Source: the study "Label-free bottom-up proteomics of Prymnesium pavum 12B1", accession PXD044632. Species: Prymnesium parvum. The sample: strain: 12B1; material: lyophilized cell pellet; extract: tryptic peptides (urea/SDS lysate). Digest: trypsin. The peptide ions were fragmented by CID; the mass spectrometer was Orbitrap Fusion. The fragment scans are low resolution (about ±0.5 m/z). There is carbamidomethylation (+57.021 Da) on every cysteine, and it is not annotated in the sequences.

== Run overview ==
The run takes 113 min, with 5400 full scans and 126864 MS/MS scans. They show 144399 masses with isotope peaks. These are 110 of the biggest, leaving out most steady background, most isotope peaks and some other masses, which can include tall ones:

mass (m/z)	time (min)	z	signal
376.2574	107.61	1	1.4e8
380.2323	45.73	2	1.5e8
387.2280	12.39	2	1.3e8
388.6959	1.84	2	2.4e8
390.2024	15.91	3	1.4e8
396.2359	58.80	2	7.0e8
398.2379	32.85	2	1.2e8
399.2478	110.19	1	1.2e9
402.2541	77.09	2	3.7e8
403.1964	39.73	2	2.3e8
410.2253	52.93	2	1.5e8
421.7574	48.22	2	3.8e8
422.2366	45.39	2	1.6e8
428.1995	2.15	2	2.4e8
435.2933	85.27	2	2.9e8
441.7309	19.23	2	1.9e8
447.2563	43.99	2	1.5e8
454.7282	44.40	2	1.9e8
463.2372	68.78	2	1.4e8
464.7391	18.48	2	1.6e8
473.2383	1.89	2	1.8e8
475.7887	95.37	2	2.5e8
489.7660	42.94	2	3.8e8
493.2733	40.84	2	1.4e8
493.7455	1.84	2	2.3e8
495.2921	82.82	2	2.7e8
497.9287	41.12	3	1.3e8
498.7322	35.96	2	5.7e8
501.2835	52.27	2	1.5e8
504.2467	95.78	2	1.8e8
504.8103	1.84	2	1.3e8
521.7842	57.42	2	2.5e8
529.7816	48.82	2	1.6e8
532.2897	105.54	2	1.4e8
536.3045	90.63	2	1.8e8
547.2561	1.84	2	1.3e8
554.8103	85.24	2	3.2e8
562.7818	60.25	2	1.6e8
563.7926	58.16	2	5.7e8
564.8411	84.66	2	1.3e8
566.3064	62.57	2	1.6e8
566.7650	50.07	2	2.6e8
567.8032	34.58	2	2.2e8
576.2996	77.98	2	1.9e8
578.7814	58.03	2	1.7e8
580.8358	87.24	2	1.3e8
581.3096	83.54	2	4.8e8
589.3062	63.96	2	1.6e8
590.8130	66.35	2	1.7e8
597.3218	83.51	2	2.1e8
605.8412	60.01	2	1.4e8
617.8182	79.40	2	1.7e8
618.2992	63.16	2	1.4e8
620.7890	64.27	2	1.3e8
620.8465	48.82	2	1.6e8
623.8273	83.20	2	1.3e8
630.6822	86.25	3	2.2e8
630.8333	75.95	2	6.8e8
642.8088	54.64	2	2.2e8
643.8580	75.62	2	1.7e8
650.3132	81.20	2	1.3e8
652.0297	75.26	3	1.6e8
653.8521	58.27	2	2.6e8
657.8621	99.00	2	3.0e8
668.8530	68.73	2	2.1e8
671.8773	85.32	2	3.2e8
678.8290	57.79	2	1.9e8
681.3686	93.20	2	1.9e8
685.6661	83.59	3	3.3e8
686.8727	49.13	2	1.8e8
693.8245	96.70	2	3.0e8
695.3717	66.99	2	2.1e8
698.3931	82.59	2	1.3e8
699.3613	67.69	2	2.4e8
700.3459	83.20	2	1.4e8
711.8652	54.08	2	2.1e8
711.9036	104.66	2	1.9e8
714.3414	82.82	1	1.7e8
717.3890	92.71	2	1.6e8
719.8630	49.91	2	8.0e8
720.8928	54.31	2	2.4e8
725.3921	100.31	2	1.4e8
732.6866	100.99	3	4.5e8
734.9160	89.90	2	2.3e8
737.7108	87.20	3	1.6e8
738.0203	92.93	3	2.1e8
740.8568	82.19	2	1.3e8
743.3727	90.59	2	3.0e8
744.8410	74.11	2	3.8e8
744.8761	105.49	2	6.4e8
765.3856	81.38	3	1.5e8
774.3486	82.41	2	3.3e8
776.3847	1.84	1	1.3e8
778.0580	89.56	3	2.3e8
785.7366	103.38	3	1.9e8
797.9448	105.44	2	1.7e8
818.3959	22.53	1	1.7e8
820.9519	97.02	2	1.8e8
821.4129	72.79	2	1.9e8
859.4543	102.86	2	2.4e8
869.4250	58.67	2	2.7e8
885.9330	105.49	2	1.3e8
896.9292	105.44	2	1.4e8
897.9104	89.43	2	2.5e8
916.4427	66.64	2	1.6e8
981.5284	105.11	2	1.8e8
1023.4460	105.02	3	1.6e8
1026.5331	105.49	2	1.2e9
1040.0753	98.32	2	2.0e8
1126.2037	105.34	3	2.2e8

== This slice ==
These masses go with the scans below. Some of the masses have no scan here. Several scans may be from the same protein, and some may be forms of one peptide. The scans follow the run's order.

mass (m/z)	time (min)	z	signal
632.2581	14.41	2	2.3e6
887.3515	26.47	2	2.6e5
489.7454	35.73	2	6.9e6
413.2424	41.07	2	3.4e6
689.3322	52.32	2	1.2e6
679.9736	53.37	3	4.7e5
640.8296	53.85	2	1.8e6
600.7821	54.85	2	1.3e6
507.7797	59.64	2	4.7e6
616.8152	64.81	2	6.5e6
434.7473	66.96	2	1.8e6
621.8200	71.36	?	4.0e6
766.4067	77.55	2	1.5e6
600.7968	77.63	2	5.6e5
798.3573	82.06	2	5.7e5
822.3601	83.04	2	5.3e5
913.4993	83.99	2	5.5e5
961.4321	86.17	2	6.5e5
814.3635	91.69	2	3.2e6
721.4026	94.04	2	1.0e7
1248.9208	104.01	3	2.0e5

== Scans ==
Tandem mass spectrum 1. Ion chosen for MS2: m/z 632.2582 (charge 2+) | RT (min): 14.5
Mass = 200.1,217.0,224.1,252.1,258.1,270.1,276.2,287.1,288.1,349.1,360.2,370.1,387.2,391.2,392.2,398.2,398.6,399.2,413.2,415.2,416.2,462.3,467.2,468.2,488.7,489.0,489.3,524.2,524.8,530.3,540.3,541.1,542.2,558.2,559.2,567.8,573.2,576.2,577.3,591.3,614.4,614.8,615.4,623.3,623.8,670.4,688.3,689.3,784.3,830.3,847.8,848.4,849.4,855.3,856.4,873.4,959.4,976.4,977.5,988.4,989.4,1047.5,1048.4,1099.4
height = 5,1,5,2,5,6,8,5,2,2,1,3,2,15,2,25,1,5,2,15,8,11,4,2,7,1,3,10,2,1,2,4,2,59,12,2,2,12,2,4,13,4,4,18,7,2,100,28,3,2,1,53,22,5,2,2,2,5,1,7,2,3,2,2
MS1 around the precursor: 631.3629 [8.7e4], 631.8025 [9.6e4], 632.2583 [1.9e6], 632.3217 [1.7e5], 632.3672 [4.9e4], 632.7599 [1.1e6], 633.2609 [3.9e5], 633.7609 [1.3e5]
Interpreted peaks: y2 +EK (276.2), y3 +D (391.2), y4 +A (462.3), y5 +E (591.3), y6 +P (688.3), y7 +C (848.4), y8 +Q (976.4), y8^2 (488.7), y9 +A (1047.5), y9^2 (524.2), y10^2 +S (567.8), b5 (576.2), b8 +PEA (873.4), b9 +D (988.4), y6-H2O (670.4), y7-H2O (830.3), y8-NH3 (959.4), b2-NH3 (200.1), b3-H2O (270.1), b4-H2O (398.2), b5-H2O (558.2), b7-H2O (784.3), b8-H2O (855.3), b10-H2O (1099.4), p-H2O^2 (623.3), y3 isotope (392.2), b5 isotope (577.3), y6 isotope (689.3), y7 isotope (849.4), y8 isotope (977.5), b9 isotope (989.4), y9 isotope (1048.4)
Assignment: ESAQCPEADEK (high)
Source protein: UTP--glucose-1-phosphate uridylyltransferase (AB1Y20_007697, A0AB34IXM8)

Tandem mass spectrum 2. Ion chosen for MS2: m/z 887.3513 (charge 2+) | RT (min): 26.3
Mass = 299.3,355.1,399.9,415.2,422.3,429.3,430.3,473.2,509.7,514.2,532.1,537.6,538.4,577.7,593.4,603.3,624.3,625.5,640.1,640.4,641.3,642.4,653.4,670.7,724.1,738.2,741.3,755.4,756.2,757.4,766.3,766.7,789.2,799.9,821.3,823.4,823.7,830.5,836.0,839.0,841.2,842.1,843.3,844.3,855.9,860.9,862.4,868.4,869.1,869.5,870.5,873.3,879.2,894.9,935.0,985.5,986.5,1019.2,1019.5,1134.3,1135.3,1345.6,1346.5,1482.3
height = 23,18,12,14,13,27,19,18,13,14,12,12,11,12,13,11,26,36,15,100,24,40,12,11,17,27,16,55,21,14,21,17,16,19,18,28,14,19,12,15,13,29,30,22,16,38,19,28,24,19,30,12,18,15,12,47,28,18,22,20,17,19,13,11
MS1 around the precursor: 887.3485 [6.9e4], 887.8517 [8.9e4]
Interpreted peaks: y5 (429.3), y7 +PN (640.4), y8 +D (755.4), y10 +TE (985.5), b6 (603.3), b8 +GE (789.2), b10 +TE (1019.5), b11 +D (1134.3), b13 +PN (1345.6), b7-H2O (642.4), a9 (862.4), y7 isotope (641.3), y8 isotope (756.2), y10 isotope (986.5), b11 isotope (1135.3), b13 isotope (1346.5)
Assignment: AADDDDGETEDPNPGGAK (fairly high)
Source protein: Intraflagellar transport protein 43 homolog (AB1Y20_003948, A0AB34J647)

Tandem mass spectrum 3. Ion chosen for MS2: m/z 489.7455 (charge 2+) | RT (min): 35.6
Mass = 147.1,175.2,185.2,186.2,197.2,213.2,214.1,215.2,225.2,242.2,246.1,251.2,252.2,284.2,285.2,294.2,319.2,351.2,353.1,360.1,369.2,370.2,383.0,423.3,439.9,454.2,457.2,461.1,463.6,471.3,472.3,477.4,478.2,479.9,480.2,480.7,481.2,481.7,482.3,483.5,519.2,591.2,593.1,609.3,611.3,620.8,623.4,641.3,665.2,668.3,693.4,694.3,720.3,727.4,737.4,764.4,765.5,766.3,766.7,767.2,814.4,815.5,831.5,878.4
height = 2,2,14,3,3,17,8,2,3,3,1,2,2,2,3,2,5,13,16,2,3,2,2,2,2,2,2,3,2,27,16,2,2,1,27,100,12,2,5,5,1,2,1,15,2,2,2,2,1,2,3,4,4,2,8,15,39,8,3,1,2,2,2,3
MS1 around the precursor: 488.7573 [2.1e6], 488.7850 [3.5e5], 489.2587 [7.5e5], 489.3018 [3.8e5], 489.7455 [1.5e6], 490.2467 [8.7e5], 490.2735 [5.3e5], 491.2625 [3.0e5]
Interpreted peaks: y1 +K (147.1), y2 +F (294.2), y3 +G (351.2), y4 +E (480.2), y5 +E (609.3), y6 +Q (737.4), y6^2 (369.2), b2 +QL (242.2), b3 +Q (370.2), y5-H2O (591.2), y6-NH3 (720.3), b2-NH3 (225.2), b3-NH3 (353.1), a4 (471.3), p-H2O^2 (480.7)
Assignment: QLQEEGFK (high)
Source protein: UTP--glucose-1-phosphate uridylyltransferase (AB1Y20_007697, A0AB34IXM8)

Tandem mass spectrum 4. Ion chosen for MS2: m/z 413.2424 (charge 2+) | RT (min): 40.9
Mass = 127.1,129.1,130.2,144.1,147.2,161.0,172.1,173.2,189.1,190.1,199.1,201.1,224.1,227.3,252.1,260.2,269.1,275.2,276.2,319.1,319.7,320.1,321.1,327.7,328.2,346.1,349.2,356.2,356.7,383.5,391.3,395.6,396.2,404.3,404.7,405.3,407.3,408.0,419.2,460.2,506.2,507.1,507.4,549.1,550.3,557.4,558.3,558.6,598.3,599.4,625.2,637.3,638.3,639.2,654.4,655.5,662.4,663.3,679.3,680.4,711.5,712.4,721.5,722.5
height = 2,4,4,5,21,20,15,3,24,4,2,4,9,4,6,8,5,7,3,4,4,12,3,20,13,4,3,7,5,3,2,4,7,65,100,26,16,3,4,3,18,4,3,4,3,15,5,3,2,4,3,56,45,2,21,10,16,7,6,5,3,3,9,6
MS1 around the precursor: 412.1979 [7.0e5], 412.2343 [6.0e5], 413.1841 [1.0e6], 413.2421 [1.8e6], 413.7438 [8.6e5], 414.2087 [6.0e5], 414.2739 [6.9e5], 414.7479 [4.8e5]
Interpreted peaks: y1 +K (147.2), y2 +I (260.2), y4 +SL (460.2), y5 +P (557.4), y6 +P (654.4), y6^2 (327.7), y7 +G (711.5), b2 +NG (172.1), b3 +P (269.1), b7 (679.3), y1-H2O (129.1), b3-NH3 (252.1), b4-NH3 (349.2), b7-NH3 (662.4), a2 (144.1), p-H2O^2 (404.3), y5 isotope (558.3), y6 isotope (655.5), b7-NH3 isotope (663.3)
Assignment: NGPPSLIK (high)
Source protein: UTP--glucose-1-phosphate uridylyltransferase (AB1Y20_007697, A0AB34IXM8)

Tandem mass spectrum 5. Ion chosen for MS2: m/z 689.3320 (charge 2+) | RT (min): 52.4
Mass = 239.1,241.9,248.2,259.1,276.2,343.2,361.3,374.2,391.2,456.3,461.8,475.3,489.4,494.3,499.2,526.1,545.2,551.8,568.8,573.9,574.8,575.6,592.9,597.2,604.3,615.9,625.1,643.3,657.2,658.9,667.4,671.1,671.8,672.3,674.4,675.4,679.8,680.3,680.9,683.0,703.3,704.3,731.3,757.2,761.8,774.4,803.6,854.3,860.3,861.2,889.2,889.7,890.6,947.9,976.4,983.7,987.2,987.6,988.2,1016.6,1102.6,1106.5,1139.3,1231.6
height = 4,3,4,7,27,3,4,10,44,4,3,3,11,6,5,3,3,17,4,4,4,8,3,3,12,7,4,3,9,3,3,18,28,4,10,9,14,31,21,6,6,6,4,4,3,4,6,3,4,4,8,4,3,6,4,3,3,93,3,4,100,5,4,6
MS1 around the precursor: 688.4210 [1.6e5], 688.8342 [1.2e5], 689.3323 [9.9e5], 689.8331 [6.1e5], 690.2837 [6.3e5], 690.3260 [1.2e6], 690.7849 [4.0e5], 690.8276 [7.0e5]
Interpreted peaks: y3 +LTK (361.3), y4 +Q (489.4), y5 +D (604.3), y6 +A (675.4), y7 +Q (803.6), y9 +PS (987.6), y9^2 (494.3), y10 +D (1102.6), y10^2 (551.8), y11^2 +Q (615.9), b2 +FQ (276.2), b3 +D (391.2), b6 +PSQ (703.3), b7 +A (774.4), b8 +D (889.2), b11 +QLT (1231.6), y3-H2O (343.2), b2-NH3 (259.1), b3-NH3 (374.2), b7-NH3 (757.2), p-H2O^2 (680.3)
Assignment: FQDPSQADQLTK (high)
Source protein: Uncharacterized protein (AB1Y20_009849, A0AB34K691)

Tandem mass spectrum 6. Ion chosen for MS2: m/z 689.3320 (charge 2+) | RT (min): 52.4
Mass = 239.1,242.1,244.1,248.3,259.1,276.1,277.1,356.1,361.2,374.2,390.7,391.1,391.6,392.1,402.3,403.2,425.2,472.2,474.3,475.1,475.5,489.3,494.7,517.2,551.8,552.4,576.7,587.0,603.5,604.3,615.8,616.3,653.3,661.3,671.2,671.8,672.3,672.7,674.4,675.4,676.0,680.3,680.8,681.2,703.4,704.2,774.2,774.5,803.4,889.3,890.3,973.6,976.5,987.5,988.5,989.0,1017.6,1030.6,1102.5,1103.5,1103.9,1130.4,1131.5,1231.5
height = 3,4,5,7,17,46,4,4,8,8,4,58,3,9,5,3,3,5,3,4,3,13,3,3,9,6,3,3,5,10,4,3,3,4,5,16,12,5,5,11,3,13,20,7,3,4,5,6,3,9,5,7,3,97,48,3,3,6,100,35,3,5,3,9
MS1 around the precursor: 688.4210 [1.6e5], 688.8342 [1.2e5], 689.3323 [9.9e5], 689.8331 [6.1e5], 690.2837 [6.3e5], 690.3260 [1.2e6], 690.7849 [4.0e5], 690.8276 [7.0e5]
Same precursor as scan 5 and at about the same time. Shared peaks include scan 5's y4, y5, y6, y7, y9, y10, y10^2 and y11^2.
Interpreted peaks: y3 +LTK (361.2), y4 +Q (489.3), y5 +D (604.3), y6 +A (675.4), y7 +Q (803.4), y7^2 (402.3), y9 +PS (987.5), y10 +D (1102.5), y10^2 (551.8), y11^2 +Q (615.8), b2 +FQ (276.1), b3 +D (391.1), b6 +PSQ (703.4), b7 +A (774.2), b8 +D (889.3), b10 +QL (1130.4), b11 +T (1231.5), y4-NH3 (472.2), b2-NH3 (259.1), b3-NH3 (374.2), p-H2O^2 (680.3), b8 isotope (890.3), y9 isotope (988.5), y10 isotope (1103.5), b10 isotope (1131.5)
Assignment: FQDPSQADQLTK (high)
Source protein: Uncharacterized protein (AB1Y20_009849, A0AB34K691)

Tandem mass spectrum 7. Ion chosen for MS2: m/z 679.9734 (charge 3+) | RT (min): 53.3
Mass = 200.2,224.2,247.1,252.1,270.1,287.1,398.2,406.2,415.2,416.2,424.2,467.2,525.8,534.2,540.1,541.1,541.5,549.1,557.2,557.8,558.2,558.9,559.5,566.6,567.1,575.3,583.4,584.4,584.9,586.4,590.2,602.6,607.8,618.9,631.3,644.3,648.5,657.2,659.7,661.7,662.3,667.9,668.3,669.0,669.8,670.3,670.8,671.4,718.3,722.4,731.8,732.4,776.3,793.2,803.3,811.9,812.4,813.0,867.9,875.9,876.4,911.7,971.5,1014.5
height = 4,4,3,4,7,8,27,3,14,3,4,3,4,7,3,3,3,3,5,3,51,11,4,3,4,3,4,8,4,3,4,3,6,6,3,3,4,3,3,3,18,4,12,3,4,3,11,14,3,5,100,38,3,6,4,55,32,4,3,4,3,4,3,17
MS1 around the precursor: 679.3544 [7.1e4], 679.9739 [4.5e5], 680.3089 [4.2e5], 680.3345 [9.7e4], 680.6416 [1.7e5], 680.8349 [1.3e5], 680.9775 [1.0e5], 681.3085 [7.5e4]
Interpreted peaks: y5 (575.3), y6 +F (722.4), y9^2 +EKA (525.8), y10^2 +D (583.4), y11^2 +A (618.9), y13^2 +PE (731.8), y14^2 +C (811.9), y15^2 +Q (875.9), b3-H2O (270.1), b4-H2O (398.2), b5-H2O (558.2)
Assignment: ESAQCPEADEKAFQNVSK (high)
Source protein: UTP--glucose-1-phosphate uridylyltransferase (AB1Y20_007697, A0AB34IXM8)

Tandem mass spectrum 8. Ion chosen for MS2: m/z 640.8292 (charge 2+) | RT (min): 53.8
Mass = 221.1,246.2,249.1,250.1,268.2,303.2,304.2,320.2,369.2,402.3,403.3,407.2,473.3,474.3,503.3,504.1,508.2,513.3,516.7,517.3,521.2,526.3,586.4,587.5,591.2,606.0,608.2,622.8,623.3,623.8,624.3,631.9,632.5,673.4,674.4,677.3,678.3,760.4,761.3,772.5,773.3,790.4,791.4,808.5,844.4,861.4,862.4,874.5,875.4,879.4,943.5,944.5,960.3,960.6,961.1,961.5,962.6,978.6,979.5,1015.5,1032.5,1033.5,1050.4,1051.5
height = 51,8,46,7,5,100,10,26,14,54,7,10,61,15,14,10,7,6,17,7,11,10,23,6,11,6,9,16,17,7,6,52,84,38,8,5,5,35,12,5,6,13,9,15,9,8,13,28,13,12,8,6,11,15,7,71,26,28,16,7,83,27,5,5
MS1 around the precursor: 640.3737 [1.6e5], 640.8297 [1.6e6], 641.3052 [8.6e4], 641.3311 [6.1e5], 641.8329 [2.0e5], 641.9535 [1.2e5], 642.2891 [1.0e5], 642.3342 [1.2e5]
Interpreted peaks: y2 +AR (246.2), y3 +G (303.2), y4 +V (402.3), y5 +A (473.3), y6 +L (586.4), y7 +S (673.4), y8 +S (760.4), y9 +N (874.5), y10 +S (961.5), y11 +A (1032.5), b2 +TF (249.1), b3 +A (320.2), b4 +S (407.2), b5 +N (521.2), b6 +S (608.2), b8 +SL (808.5), b9 +A (879.4), b10 +V (978.6), y10-H2O (943.5), y11-NH3 (1015.5), b5-H2O (503.3), b6-NH3 (591.2), b7-H2O (677.3), b8-H2O (790.4), b9-H2O (861.4), b9-NH3 (862.4), a2 (221.1), p-H2O^2 (631.9), y4 isotope (403.3), y5 isotope (474.3), y6 isotope (587.5), y7 isotope (674.4), y8 isotope (761.3), y9 isotope (875.4), y10 isotope (962.6), b10 isotope (979.5), y11 isotope (1033.5)
Assignment: TFASNSSLAVGAR (high)
Source protein: Uncharacterized protein (AB1Y20_009849, A0AB34K691)

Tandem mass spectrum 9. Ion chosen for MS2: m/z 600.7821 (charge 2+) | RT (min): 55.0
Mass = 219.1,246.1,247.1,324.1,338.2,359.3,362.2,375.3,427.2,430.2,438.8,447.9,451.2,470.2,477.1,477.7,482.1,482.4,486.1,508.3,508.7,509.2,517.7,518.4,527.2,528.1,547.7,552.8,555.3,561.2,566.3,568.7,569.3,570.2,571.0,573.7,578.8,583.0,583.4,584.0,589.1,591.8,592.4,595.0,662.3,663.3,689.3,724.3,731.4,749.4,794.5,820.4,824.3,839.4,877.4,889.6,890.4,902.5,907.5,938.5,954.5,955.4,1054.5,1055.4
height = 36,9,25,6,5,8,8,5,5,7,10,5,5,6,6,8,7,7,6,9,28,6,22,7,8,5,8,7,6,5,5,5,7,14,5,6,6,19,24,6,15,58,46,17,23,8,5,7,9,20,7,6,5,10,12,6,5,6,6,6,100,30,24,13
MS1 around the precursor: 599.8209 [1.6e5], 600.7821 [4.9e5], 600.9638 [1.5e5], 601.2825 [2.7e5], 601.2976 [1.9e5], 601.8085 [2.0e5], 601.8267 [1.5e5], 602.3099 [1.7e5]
Interpreted peaks: y2 +VK (246.1), y3 +L (359.3), y4 +A (430.2), y7 +DM(ox)M(ox) (839.4), y8 +D (954.5), y8^2 (477.7), b2 +FV (247.1), b3 +D (362.2), b4 +D (477.1), b9 (1054.5), b7-H2O (824.3), a2 (219.1), p-H2O^2 (591.8), b9 isotope (1055.4)
Assignment: FVDDM(ox)M(ox)ALVK (high)
Source protein: UTP--glucose-1-phosphate uridylyltransferase (AB1Y20_007697, A0AB34IXM8)

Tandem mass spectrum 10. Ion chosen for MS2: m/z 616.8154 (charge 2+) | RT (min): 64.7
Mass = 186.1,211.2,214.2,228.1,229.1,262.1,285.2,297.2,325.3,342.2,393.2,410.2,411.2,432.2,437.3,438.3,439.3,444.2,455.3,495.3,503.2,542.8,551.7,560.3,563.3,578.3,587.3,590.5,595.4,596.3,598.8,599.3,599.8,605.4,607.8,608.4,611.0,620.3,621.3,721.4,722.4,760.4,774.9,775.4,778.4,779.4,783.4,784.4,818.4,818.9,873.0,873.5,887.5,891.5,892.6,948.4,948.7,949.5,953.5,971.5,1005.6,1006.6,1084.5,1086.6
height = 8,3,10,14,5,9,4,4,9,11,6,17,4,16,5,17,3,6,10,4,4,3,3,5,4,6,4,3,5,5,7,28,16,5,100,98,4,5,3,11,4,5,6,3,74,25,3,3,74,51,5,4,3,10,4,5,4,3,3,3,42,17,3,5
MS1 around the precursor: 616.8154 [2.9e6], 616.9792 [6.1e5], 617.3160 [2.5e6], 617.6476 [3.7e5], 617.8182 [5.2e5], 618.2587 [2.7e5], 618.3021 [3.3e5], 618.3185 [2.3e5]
Interpreted peaks: y2 +DK (262.1), y4 +GL (432.2), y5 +M (563.3), y6 +G (620.3), y7 +T (721.4), y8 +G (778.4), y9 +L (891.5), y11 +GG (1005.6), y11^2 (503.2), y12^2 +N (560.3), b2 +LN (228.1), b3 +G (285.2), b4 +G (342.2), b5 +L (455.3), b11 (971.5), b12 +D (1086.6), y8-H2O (760.4), y9-H2O (873.5), b2-NH3 (211.2), b4-NH3 (325.3), b5-H2O (437.3), b5-NH3 (438.3), b6-NH3 (495.3), b7-H2O (595.4), b7-NH3 (596.3), b9-H2O (783.4), b11-H2O (953.5), p-H2O^2 (607.8), b5-NH3 isotope (439.3), y7 isotope (722.4), y8 isotope (779.4), y9 isotope (892.6), y11 isotope (1006.6)
Assignment: LNGGLGTGMGLDK (high)
Source protein: UTP--glucose-1-phosphate uridylyltransferase (AB1Y20_007697, A0AB34IXM8)

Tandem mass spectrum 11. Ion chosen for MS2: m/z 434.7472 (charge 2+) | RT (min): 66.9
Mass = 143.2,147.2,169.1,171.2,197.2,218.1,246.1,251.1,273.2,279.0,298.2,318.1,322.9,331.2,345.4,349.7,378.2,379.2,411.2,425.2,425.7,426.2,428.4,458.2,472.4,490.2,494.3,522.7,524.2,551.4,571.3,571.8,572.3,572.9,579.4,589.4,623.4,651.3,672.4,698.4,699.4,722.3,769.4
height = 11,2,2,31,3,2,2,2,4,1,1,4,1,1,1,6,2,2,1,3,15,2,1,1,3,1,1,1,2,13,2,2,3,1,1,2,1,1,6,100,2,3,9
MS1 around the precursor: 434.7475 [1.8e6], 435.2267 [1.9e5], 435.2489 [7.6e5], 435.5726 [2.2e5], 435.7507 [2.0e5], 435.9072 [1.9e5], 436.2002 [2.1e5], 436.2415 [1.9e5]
Interpreted peaks: y1 +K (147.2), y5 (551.4), y6 +F (698.4), y6^2 (349.7), y7 +A (769.4), b2 +VA (171.2), b3 +F (318.1), b7 (722.3), a2 (143.2), p-H2O^2 (425.7), y6 isotope (699.4)
Assignment: VAFGYLAK (high)
Source protein: Uncharacterized protein (AB1Y20_009849, A0AB34K691)

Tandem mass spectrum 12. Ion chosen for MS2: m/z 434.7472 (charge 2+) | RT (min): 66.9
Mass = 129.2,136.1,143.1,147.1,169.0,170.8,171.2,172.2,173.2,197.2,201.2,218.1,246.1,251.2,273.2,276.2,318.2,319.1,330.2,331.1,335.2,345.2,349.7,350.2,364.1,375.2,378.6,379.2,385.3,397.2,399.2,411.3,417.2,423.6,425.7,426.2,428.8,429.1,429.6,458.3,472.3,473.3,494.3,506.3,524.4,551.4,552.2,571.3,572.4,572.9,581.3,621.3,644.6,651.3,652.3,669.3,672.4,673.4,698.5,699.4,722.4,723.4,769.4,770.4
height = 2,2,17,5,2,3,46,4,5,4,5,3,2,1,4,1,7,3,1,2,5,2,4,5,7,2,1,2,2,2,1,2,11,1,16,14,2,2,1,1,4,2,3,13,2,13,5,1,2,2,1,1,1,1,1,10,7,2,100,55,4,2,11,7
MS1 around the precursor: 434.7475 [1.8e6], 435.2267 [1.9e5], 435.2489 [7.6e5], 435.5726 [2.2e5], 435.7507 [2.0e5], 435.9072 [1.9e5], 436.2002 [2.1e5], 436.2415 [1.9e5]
Same precursor as scan 11 and at about the same time. The peaks in common include that scan's b2, b3, b7, y1, y5, y6 and y7.
Interpreted peaks: y1 +K (147.1), y2 +A (218.1), y4 +YL (494.3), y5 +G (551.4), y6 +F (698.5), y7 +A (769.4), b2 +VA (171.2), b3 +F (318.2), b4 +G (375.2), b7 +YLA (722.4), y2-NH3 (201.2), a2 (143.1), p-H2O^2 (425.7), y5 isotope (552.2), y6 isotope (699.4), b7 isotope (723.4), y7 isotope (770.4)
Assignment: VAFGYLAK (high)
Source protein: Uncharacterized protein (AB1Y20_009849, A0AB34K691)

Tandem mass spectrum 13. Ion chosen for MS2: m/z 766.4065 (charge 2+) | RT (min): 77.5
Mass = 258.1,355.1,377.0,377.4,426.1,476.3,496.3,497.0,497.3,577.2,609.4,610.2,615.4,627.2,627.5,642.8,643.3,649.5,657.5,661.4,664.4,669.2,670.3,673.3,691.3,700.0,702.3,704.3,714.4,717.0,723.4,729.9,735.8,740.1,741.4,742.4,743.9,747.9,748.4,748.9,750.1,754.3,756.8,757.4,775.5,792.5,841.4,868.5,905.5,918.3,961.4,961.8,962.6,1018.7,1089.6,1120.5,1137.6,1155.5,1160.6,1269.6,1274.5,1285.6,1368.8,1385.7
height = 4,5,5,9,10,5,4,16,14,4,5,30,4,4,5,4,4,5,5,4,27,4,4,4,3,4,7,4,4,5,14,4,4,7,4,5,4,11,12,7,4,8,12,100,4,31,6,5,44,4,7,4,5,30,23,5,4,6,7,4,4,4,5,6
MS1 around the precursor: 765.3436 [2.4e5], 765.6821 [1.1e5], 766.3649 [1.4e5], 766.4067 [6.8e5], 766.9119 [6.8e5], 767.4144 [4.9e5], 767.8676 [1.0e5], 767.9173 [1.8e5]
Interpreted peaks: y3 +MVK (377.4), y4 +V (476.3), y5 +T (577.2), y6 +S (664.4), y7 +Q (792.5), y8 +L (905.5), y9 +L (1018.7), y10 +A (1089.6), y11 +A (1160.6), b2 +QE (258.1), b6 (627.5), b8 +LQ (868.5), b11 +STV (1155.5), b3-NH3 (355.1), b4-NH3 (426.1), b5-H2O (496.3), b5-NH3 (497.0), b6-H2O (609.4), b6-NH3 (610.2), b7-NH3 (723.4), b11-H2O (1137.6), b12-NH3 (1269.6), b13-NH3 (1368.8), p-H2O^2 (757.4)
Assignment: QENAALLQSTVMVK (high)
Source protein: UTP--glucose-1-phosphate uridylyltransferase (AB1Y20_007697, A0AB34IXM8)

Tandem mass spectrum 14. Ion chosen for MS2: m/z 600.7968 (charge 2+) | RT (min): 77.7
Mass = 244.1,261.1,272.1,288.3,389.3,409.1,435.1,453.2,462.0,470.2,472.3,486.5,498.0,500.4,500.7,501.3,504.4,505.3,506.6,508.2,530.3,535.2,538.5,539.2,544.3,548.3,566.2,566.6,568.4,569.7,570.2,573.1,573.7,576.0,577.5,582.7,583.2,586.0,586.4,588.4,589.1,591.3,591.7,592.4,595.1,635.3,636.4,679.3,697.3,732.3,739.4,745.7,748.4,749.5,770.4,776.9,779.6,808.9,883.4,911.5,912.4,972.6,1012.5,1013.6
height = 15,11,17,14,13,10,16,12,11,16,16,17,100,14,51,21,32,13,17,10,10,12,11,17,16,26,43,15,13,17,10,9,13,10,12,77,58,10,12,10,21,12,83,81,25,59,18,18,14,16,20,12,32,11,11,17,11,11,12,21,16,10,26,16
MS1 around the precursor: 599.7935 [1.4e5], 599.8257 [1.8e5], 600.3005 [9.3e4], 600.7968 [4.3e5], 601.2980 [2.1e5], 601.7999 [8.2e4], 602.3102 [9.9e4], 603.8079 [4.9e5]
Interpreted peaks: y2 +LR (288.3), y3 +T (389.3), y4 +D (504.4), y5 +M (635.3), y6 +L (748.4), y7 +Y (911.5), y8 +T (1012.5), b4 (453.2), b5 +L (566.2), b6 +M (697.3), b3-H2O (272.1), b4-H2O (435.1), b5-H2O (548.3), b6-H2O (679.3), p-H2O^2 (591.7), y4 isotope (505.3), y5 isotope (636.4), y6 isotope (749.5), y7 isotope (912.4), y8 isotope (1013.6)
Assignment: TSTYLMDTLR (high)
Source protein: CHK kinase-like domain-containing protein (AB1Y20_000481, A0AB34K5G2)

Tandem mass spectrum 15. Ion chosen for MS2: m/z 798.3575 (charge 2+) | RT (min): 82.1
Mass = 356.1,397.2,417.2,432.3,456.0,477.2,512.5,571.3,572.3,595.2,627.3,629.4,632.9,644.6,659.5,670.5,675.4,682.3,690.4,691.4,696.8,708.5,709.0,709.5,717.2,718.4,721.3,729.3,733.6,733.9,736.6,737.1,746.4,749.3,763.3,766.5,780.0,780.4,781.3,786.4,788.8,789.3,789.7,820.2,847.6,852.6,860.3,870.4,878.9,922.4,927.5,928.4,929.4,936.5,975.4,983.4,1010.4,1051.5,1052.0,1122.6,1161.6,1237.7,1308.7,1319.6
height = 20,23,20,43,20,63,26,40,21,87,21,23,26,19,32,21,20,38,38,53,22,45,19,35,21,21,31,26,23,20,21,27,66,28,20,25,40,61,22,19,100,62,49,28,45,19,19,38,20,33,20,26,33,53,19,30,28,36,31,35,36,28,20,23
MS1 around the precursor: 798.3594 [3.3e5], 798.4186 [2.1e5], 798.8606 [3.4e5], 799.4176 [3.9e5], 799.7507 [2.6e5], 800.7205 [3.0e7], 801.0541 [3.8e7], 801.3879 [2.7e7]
Interpreted peaks: y4 (432.3), y5 +Y (595.2), y6 +L (708.5), y8 +DL (936.5), y9 +D (1051.5), y10 +A (1122.6), y11 +D (1237.7), y12 +A (1308.7), y14^2 +SA (733.9), y13^2 or y6-H2O (690.4), p-H2O^2 (789.3)
Assignment: ESAADADDLLYEAGR (high)
Source protein: Uncharacterized protein (AB1Y20_016058, A0AB34K098)

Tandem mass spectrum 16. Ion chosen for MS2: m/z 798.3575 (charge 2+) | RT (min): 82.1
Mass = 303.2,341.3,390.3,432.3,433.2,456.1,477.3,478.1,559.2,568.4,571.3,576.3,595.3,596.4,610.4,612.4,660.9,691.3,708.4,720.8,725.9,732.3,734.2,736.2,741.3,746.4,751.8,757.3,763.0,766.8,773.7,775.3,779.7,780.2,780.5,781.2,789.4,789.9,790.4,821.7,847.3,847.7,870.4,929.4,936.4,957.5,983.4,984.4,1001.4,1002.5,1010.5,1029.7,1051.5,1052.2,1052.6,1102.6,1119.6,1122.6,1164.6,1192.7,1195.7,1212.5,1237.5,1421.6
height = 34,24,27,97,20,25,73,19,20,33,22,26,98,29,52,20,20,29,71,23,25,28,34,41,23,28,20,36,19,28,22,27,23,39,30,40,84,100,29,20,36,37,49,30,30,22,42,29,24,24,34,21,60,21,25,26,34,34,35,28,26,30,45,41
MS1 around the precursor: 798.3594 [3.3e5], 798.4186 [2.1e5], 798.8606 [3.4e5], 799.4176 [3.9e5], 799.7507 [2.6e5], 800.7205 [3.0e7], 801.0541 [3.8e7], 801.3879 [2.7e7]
Same precursor as scan 15 and at about the same time. Shared peaks include that scan's y4, y5, y6, y8, y9, y10 and y11.
Interpreted peaks: y3 +AGR (303.2), y4 +E (432.3), y5 +Y (595.3), y6 +L (708.4), y8 +DL (936.4), y9 +D (1051.5), y10 +A (1122.6), y11 +D (1237.5), b8 (775.3), b10 +LL (1001.4), b11 +Y (1164.6), b14 +EAG (1421.6), y6-NH3 (691.3), b4-H2O (341.3), b5-H2O (456.1), b8-H2O (757.3), b9-H2O (870.4), p-H2O^2 (789.4), y4 isotope (433.2), y5 isotope (596.4)
Assignment: ESAADADDLLYEAGR (high)
Source protein: Uncharacterized protein (AB1Y20_016058, A0AB34K098)

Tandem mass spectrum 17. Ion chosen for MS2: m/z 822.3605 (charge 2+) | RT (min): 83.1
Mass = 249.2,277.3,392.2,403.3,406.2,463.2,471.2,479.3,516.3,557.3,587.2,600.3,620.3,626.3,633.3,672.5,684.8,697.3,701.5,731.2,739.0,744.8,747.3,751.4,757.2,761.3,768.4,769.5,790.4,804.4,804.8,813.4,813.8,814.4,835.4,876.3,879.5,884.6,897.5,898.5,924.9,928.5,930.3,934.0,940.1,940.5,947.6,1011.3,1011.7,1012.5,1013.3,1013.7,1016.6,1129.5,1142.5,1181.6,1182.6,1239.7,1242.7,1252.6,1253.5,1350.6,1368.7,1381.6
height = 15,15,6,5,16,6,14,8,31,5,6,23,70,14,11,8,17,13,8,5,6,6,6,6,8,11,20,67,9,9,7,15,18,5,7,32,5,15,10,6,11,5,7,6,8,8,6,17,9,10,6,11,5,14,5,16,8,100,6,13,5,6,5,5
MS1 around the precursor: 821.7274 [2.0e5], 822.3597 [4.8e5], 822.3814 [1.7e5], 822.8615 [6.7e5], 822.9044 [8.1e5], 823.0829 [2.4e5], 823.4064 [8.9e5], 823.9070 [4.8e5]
Interpreted peaks: y4 (479.3), y5 +M(ox) (626.3), y6 +A (697.3), y7 +A (768.4), y8 +E (897.5), y11 +GLN (1181.6), y12 +A (1252.6), y13 +E (1381.6), b3 +MME (392.2), b4 +A (463.2), b6 +GL (633.3), b7 +N (747.3), b8 +E (876.3), b13 (1350.6), y7-NH3 (751.4), y8-H2O (879.5), b9-NH3 (930.3), p-H2O^2 (813.4), y8 isotope (898.5), y11 isotope (1182.6), y12 isotope (1253.5)
Assignment: MMEAGLNEAAM(ox)NAFK (high)
Source protein: UTP--glucose-1-phosphate uridylyltransferase (AB1Y20_007697, A0AB34IXM8)

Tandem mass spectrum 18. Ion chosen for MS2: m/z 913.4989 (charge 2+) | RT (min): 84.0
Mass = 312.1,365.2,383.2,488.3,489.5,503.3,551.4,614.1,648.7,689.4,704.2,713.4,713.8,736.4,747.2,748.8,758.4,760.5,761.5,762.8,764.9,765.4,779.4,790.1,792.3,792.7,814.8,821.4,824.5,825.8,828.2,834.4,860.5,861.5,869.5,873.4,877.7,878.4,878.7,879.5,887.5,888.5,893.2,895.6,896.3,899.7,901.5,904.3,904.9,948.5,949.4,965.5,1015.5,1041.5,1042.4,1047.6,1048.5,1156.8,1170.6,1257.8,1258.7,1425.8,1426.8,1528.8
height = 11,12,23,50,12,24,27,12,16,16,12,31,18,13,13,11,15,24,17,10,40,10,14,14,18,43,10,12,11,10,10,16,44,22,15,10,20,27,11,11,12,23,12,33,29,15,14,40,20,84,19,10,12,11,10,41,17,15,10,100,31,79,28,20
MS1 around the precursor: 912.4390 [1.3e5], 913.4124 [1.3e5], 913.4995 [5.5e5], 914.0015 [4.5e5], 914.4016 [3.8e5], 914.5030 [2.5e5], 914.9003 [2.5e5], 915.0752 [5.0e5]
Interpreted peaks: y4 (503.3), y6 +SV (689.4), y7 +A (760.5), y8 +T (861.5), y9 +S (948.5), y10 +V (1047.6), y12 +PL (1257.8), y14 +PA (1425.8), y14^2 (713.4), y16^2 +SA (792.7), b8 (779.4), b10 +VS (965.5), b4-H2O (383.2), b6-H2O (551.4), b9-H2O (860.5), p-H2O^2 (904.3), y9 isotope (949.4), y10 isotope (1048.5), y12 isotope (1258.7), y14 isotope (1426.8)
Assignment: ELSAPAPLVSTASVQVTR (high)
Source protein: Phospholipase B-like (AB1Y20_006561, A0AB34J112)

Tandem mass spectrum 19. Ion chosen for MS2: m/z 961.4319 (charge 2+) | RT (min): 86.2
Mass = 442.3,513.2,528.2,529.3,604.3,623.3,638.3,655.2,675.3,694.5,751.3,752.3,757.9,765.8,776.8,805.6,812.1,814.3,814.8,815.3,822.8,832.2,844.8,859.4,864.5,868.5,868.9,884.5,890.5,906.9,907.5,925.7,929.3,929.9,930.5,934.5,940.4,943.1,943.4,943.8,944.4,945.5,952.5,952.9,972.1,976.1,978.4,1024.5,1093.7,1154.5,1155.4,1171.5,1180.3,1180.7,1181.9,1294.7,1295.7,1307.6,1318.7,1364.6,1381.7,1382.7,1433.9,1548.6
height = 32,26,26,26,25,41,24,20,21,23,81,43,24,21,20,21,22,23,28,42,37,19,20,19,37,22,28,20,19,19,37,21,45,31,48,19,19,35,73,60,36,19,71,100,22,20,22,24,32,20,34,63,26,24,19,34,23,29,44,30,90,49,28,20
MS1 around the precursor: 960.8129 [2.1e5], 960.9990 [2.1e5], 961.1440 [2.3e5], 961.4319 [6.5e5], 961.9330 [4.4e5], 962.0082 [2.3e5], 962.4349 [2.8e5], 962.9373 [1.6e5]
Interpreted peaks: y5 (623.3), y6 +A (694.5), y7 +G (751.3), y8 +L (864.5), y9 +N (978.4), y10 +D (1093.7), y11 +S (1180.7), y12 +N (1294.7), y13 +S (1381.7), y15^2 +FV (814.3), b3 +YMF (442.3), b10 (1171.5), y13-NH3 (1364.6), y15-H2O^2 (805.6), b10-NH3 (1154.5), a4 (513.2), p-H2O^2 (952.5), y7 isotope (752.3), y11 isotope (1181.9), y12 isotope (1295.7), y13 isotope (1382.7)
Assignment: YMFVSNSDNLGATM(ox)DLK (high)
Source protein: UTP--glucose-1-phosphate uridylyltransferase (AB1Y20_007697, A0AB34IXM8)

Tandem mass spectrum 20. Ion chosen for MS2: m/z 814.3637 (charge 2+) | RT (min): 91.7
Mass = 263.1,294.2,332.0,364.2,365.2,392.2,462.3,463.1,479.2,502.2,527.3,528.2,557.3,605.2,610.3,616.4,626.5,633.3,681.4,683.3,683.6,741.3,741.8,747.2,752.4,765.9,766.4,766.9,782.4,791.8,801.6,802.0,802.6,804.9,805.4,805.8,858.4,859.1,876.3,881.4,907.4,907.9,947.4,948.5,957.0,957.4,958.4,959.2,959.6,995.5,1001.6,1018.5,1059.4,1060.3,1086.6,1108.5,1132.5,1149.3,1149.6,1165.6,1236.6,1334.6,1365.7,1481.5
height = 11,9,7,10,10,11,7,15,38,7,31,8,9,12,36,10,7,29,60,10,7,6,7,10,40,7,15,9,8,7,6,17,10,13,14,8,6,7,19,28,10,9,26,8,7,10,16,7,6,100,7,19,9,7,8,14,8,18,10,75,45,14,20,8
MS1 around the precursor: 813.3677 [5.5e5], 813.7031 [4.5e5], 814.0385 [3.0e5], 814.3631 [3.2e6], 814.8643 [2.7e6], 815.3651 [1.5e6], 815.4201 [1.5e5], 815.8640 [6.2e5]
Against scan 17, the neutral mass is about 15.99 Da lighter. Shared peaks include that scan's b3, b4, b6, b7, b8 and y4. Shifted by that mass: scan 17's b13 to 1334.6, y5 to 610.3, y6 to 681.4, y7 to 752.4, y8 to 881.4.
Interpreted peaks: y2 +FK (294.2), y3 +A (365.2), y4 +N (479.2), y5 +M (610.3), y6 +A (681.4), y7 +A (752.4), y8 +E (881.4), y9 +N (995.5), y10 +L (1108.5), y11 +G (1165.6), y12 +A (1236.6), y13 +E (1365.7), y13^2 (683.3), b2 +MM (263.1), b3 +E (392.2), b4 +A (463.1), b6 +GL (633.3), b7 +N (747.2), b8 +E (876.3), b9 +A (947.4), b10 +A (1018.5), b11 +M (1149.6), b13 +NA (1334.6), y4-NH3 (462.3), b5-H2O (502.2), b8-H2O (858.4), b10-NH3 (1001.6), b11-NH3 (1132.5), a3 (364.2), a6 (605.2), p-H2O^2 (805.4), b9 isotope (948.5)
Assignment: MMEAGLNEAAMNAFK (high)
Source protein: UTP--glucose-1-phosphate uridylyltransferase (AB1Y20_007697, A0AB34IXM8)

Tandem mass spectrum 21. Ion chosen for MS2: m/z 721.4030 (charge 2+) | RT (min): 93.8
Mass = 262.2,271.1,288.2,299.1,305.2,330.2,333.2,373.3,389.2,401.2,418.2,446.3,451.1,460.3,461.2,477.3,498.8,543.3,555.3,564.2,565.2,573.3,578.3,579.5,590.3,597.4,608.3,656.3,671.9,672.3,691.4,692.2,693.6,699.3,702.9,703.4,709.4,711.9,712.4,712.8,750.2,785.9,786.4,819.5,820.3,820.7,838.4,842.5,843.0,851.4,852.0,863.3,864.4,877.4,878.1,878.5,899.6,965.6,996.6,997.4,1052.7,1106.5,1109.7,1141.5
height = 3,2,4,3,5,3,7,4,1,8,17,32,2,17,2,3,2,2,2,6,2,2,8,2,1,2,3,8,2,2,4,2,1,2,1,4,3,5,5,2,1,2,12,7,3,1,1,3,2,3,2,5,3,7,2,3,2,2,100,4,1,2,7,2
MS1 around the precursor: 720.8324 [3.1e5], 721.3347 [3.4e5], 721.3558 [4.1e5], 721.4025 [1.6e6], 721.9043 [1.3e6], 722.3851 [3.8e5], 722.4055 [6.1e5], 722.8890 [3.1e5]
Interpreted peaks: y4 (477.3), y5 +I (590.3), y7 +PV (786.4), y9 +PL (996.6), y10 +L (1109.7), b3 +FGG (262.2), b4 +A (333.2), b5 +L (446.3), b7 +PL (656.3), b10 +PVI (965.6), b11 +S (1052.7), y4-NH3 (460.3), y5-NH3 (573.3), y6-NH3 (672.3), a4 (305.2), a5 (418.2), p-H2O^2 (712.4), y4-NH3 isotope (461.2)
Assignment: FGGALPLPVISNEK (high)
Source protein: UTP--glucose-1-phosphate uridylyltransferase (AB1Y20_007697, A0AB34IXM8)

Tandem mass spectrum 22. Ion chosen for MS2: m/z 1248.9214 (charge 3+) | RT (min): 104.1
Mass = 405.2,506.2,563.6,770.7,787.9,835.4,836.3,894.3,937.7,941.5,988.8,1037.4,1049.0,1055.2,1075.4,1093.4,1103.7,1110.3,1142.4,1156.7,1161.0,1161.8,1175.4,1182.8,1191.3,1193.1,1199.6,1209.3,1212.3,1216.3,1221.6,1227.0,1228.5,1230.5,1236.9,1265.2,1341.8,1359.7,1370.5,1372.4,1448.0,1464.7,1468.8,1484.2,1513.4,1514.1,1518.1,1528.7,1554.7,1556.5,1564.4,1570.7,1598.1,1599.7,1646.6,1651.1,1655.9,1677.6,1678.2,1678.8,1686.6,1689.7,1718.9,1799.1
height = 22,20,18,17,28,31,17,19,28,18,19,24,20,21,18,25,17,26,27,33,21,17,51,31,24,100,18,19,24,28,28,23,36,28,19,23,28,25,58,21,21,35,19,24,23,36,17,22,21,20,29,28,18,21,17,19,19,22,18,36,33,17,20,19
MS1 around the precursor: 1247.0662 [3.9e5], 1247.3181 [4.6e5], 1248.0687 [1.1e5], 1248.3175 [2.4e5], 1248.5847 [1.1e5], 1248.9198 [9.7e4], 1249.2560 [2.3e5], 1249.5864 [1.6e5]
Interpreted peaks: y9 (1037.4), y21^2 (1193.1), y25^2 (1370.5), y27^2 +ST (1464.7), y28^2 +Q (1528.7), y29^2 +A (1564.4), y31^2 +DL (1678.8), b13 (1359.7), b15 +PN (1570.7), b28^2 (1518.1), b30^2 +HE (1651.1), b31^2 +A (1686.6), b33^2 +LL (1799.1), b12-H2O (1228.5), b18-H2O^2 (941.5)
Assignment: VCEDLAQSTGGQLPNSLEDNCLSAFQAQHEALLK selected as M+1 (fairly high)
Source protein: Uncharacterized protein (AB1Y20_009849, A0AB34K691)

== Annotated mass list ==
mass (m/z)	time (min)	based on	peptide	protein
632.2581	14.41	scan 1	ESAQCPEADEK	UTP--glucose-1-phosphate uridylyltransferase (A0AB34IXM8)
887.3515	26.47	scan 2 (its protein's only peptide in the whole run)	AADDDDGETEDPNPGGAK	Intraflagellar transport protein 43 homolog (A0AB34J647) (rests on one peptide)
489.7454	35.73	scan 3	QLQEEGFK	UTP--glucose-1-phosphate uridylyltransferase (A0AB34IXM8)
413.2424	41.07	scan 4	NGPPSLIK	UTP--glucose-1-phosphate uridylyltransferase (A0AB34IXM8)
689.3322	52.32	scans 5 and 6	FQDPSQADQLTK	Uncharacterized protein (A0AB34K691)
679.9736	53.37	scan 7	ESAQCPEADEKAFQNVSK	UTP--glucose-1-phosphate uridylyltransferase (A0AB34IXM8)
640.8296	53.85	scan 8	TFASNSSLAVGAR	Uncharacterized protein (A0AB34K691)
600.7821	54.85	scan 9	FVDDM(ox)M(ox)ALVK	UTP--glucose-1-phosphate uridylyltransferase (A0AB34IXM8)
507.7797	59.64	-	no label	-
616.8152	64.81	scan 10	LNGGLGTGMGLDK	UTP--glucose-1-phosphate uridylyltransferase (A0AB34IXM8)
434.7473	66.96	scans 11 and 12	VAFGYLAK	Uncharacterized protein (A0AB34K691)
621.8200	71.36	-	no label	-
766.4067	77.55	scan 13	QENAALLQSTVMVK	UTP--glucose-1-phosphate uridylyltransferase (A0AB34IXM8)
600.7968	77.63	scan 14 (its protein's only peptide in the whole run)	TSTYLMDTLR	CHK kinase-like domain-containing protein (A0AB34K5G2) (rests on one peptide)
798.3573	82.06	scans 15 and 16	ESAADADDLLYEAGR	Uncharacterized protein (A0AB34K098)
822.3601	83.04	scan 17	MMEAGLNEAAM(ox)NAFK	UTP--glucose-1-phosphate uridylyltransferase (A0AB34IXM8)
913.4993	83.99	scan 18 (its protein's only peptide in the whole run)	ELSAPAPLVSTASVQVTR	Phospholipase B-like (A0AB34J112) (rests on one peptide)
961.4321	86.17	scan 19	YMFVSNSDNLGATM(ox)DLK	UTP--glucose-1-phosphate uridylyltransferase (A0AB34IXM8)
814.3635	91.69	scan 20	MMEAGLNEAAMNAFK	UTP--glucose-1-phosphate uridylyltransferase (A0AB34IXM8)
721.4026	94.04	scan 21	FGGALPLPVISNEK	UTP--glucose-1-phosphate uridylyltransferase (A0AB34IXM8)
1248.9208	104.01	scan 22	VCEDLAQSTGGQLPNSLEDNCLSAFQAQHEALLK selected as M+1	Uncharacterized protein (A0AB34K691)

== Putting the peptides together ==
- Scans 1, 3, 4, 7, 9, 10, 13, 17, 19, 20 and 21: 10 peptides of UTP--glucose-1-phosphate uridylyltransferase (AB1Y20_007697, A0AB34IXM8). These scans cover residues 33-47, 80-106, 217-241, 283-300, 323-336 and 421-438 of its 484 residues.
- Scans 5, 6, 8, 11, 12 and 22: 4 peptides of Uncharacterized protein (AB1Y20_009849, A0AB34K691). These scans cover residues 52-64, 97-138 and 140-151 of its 208 residues.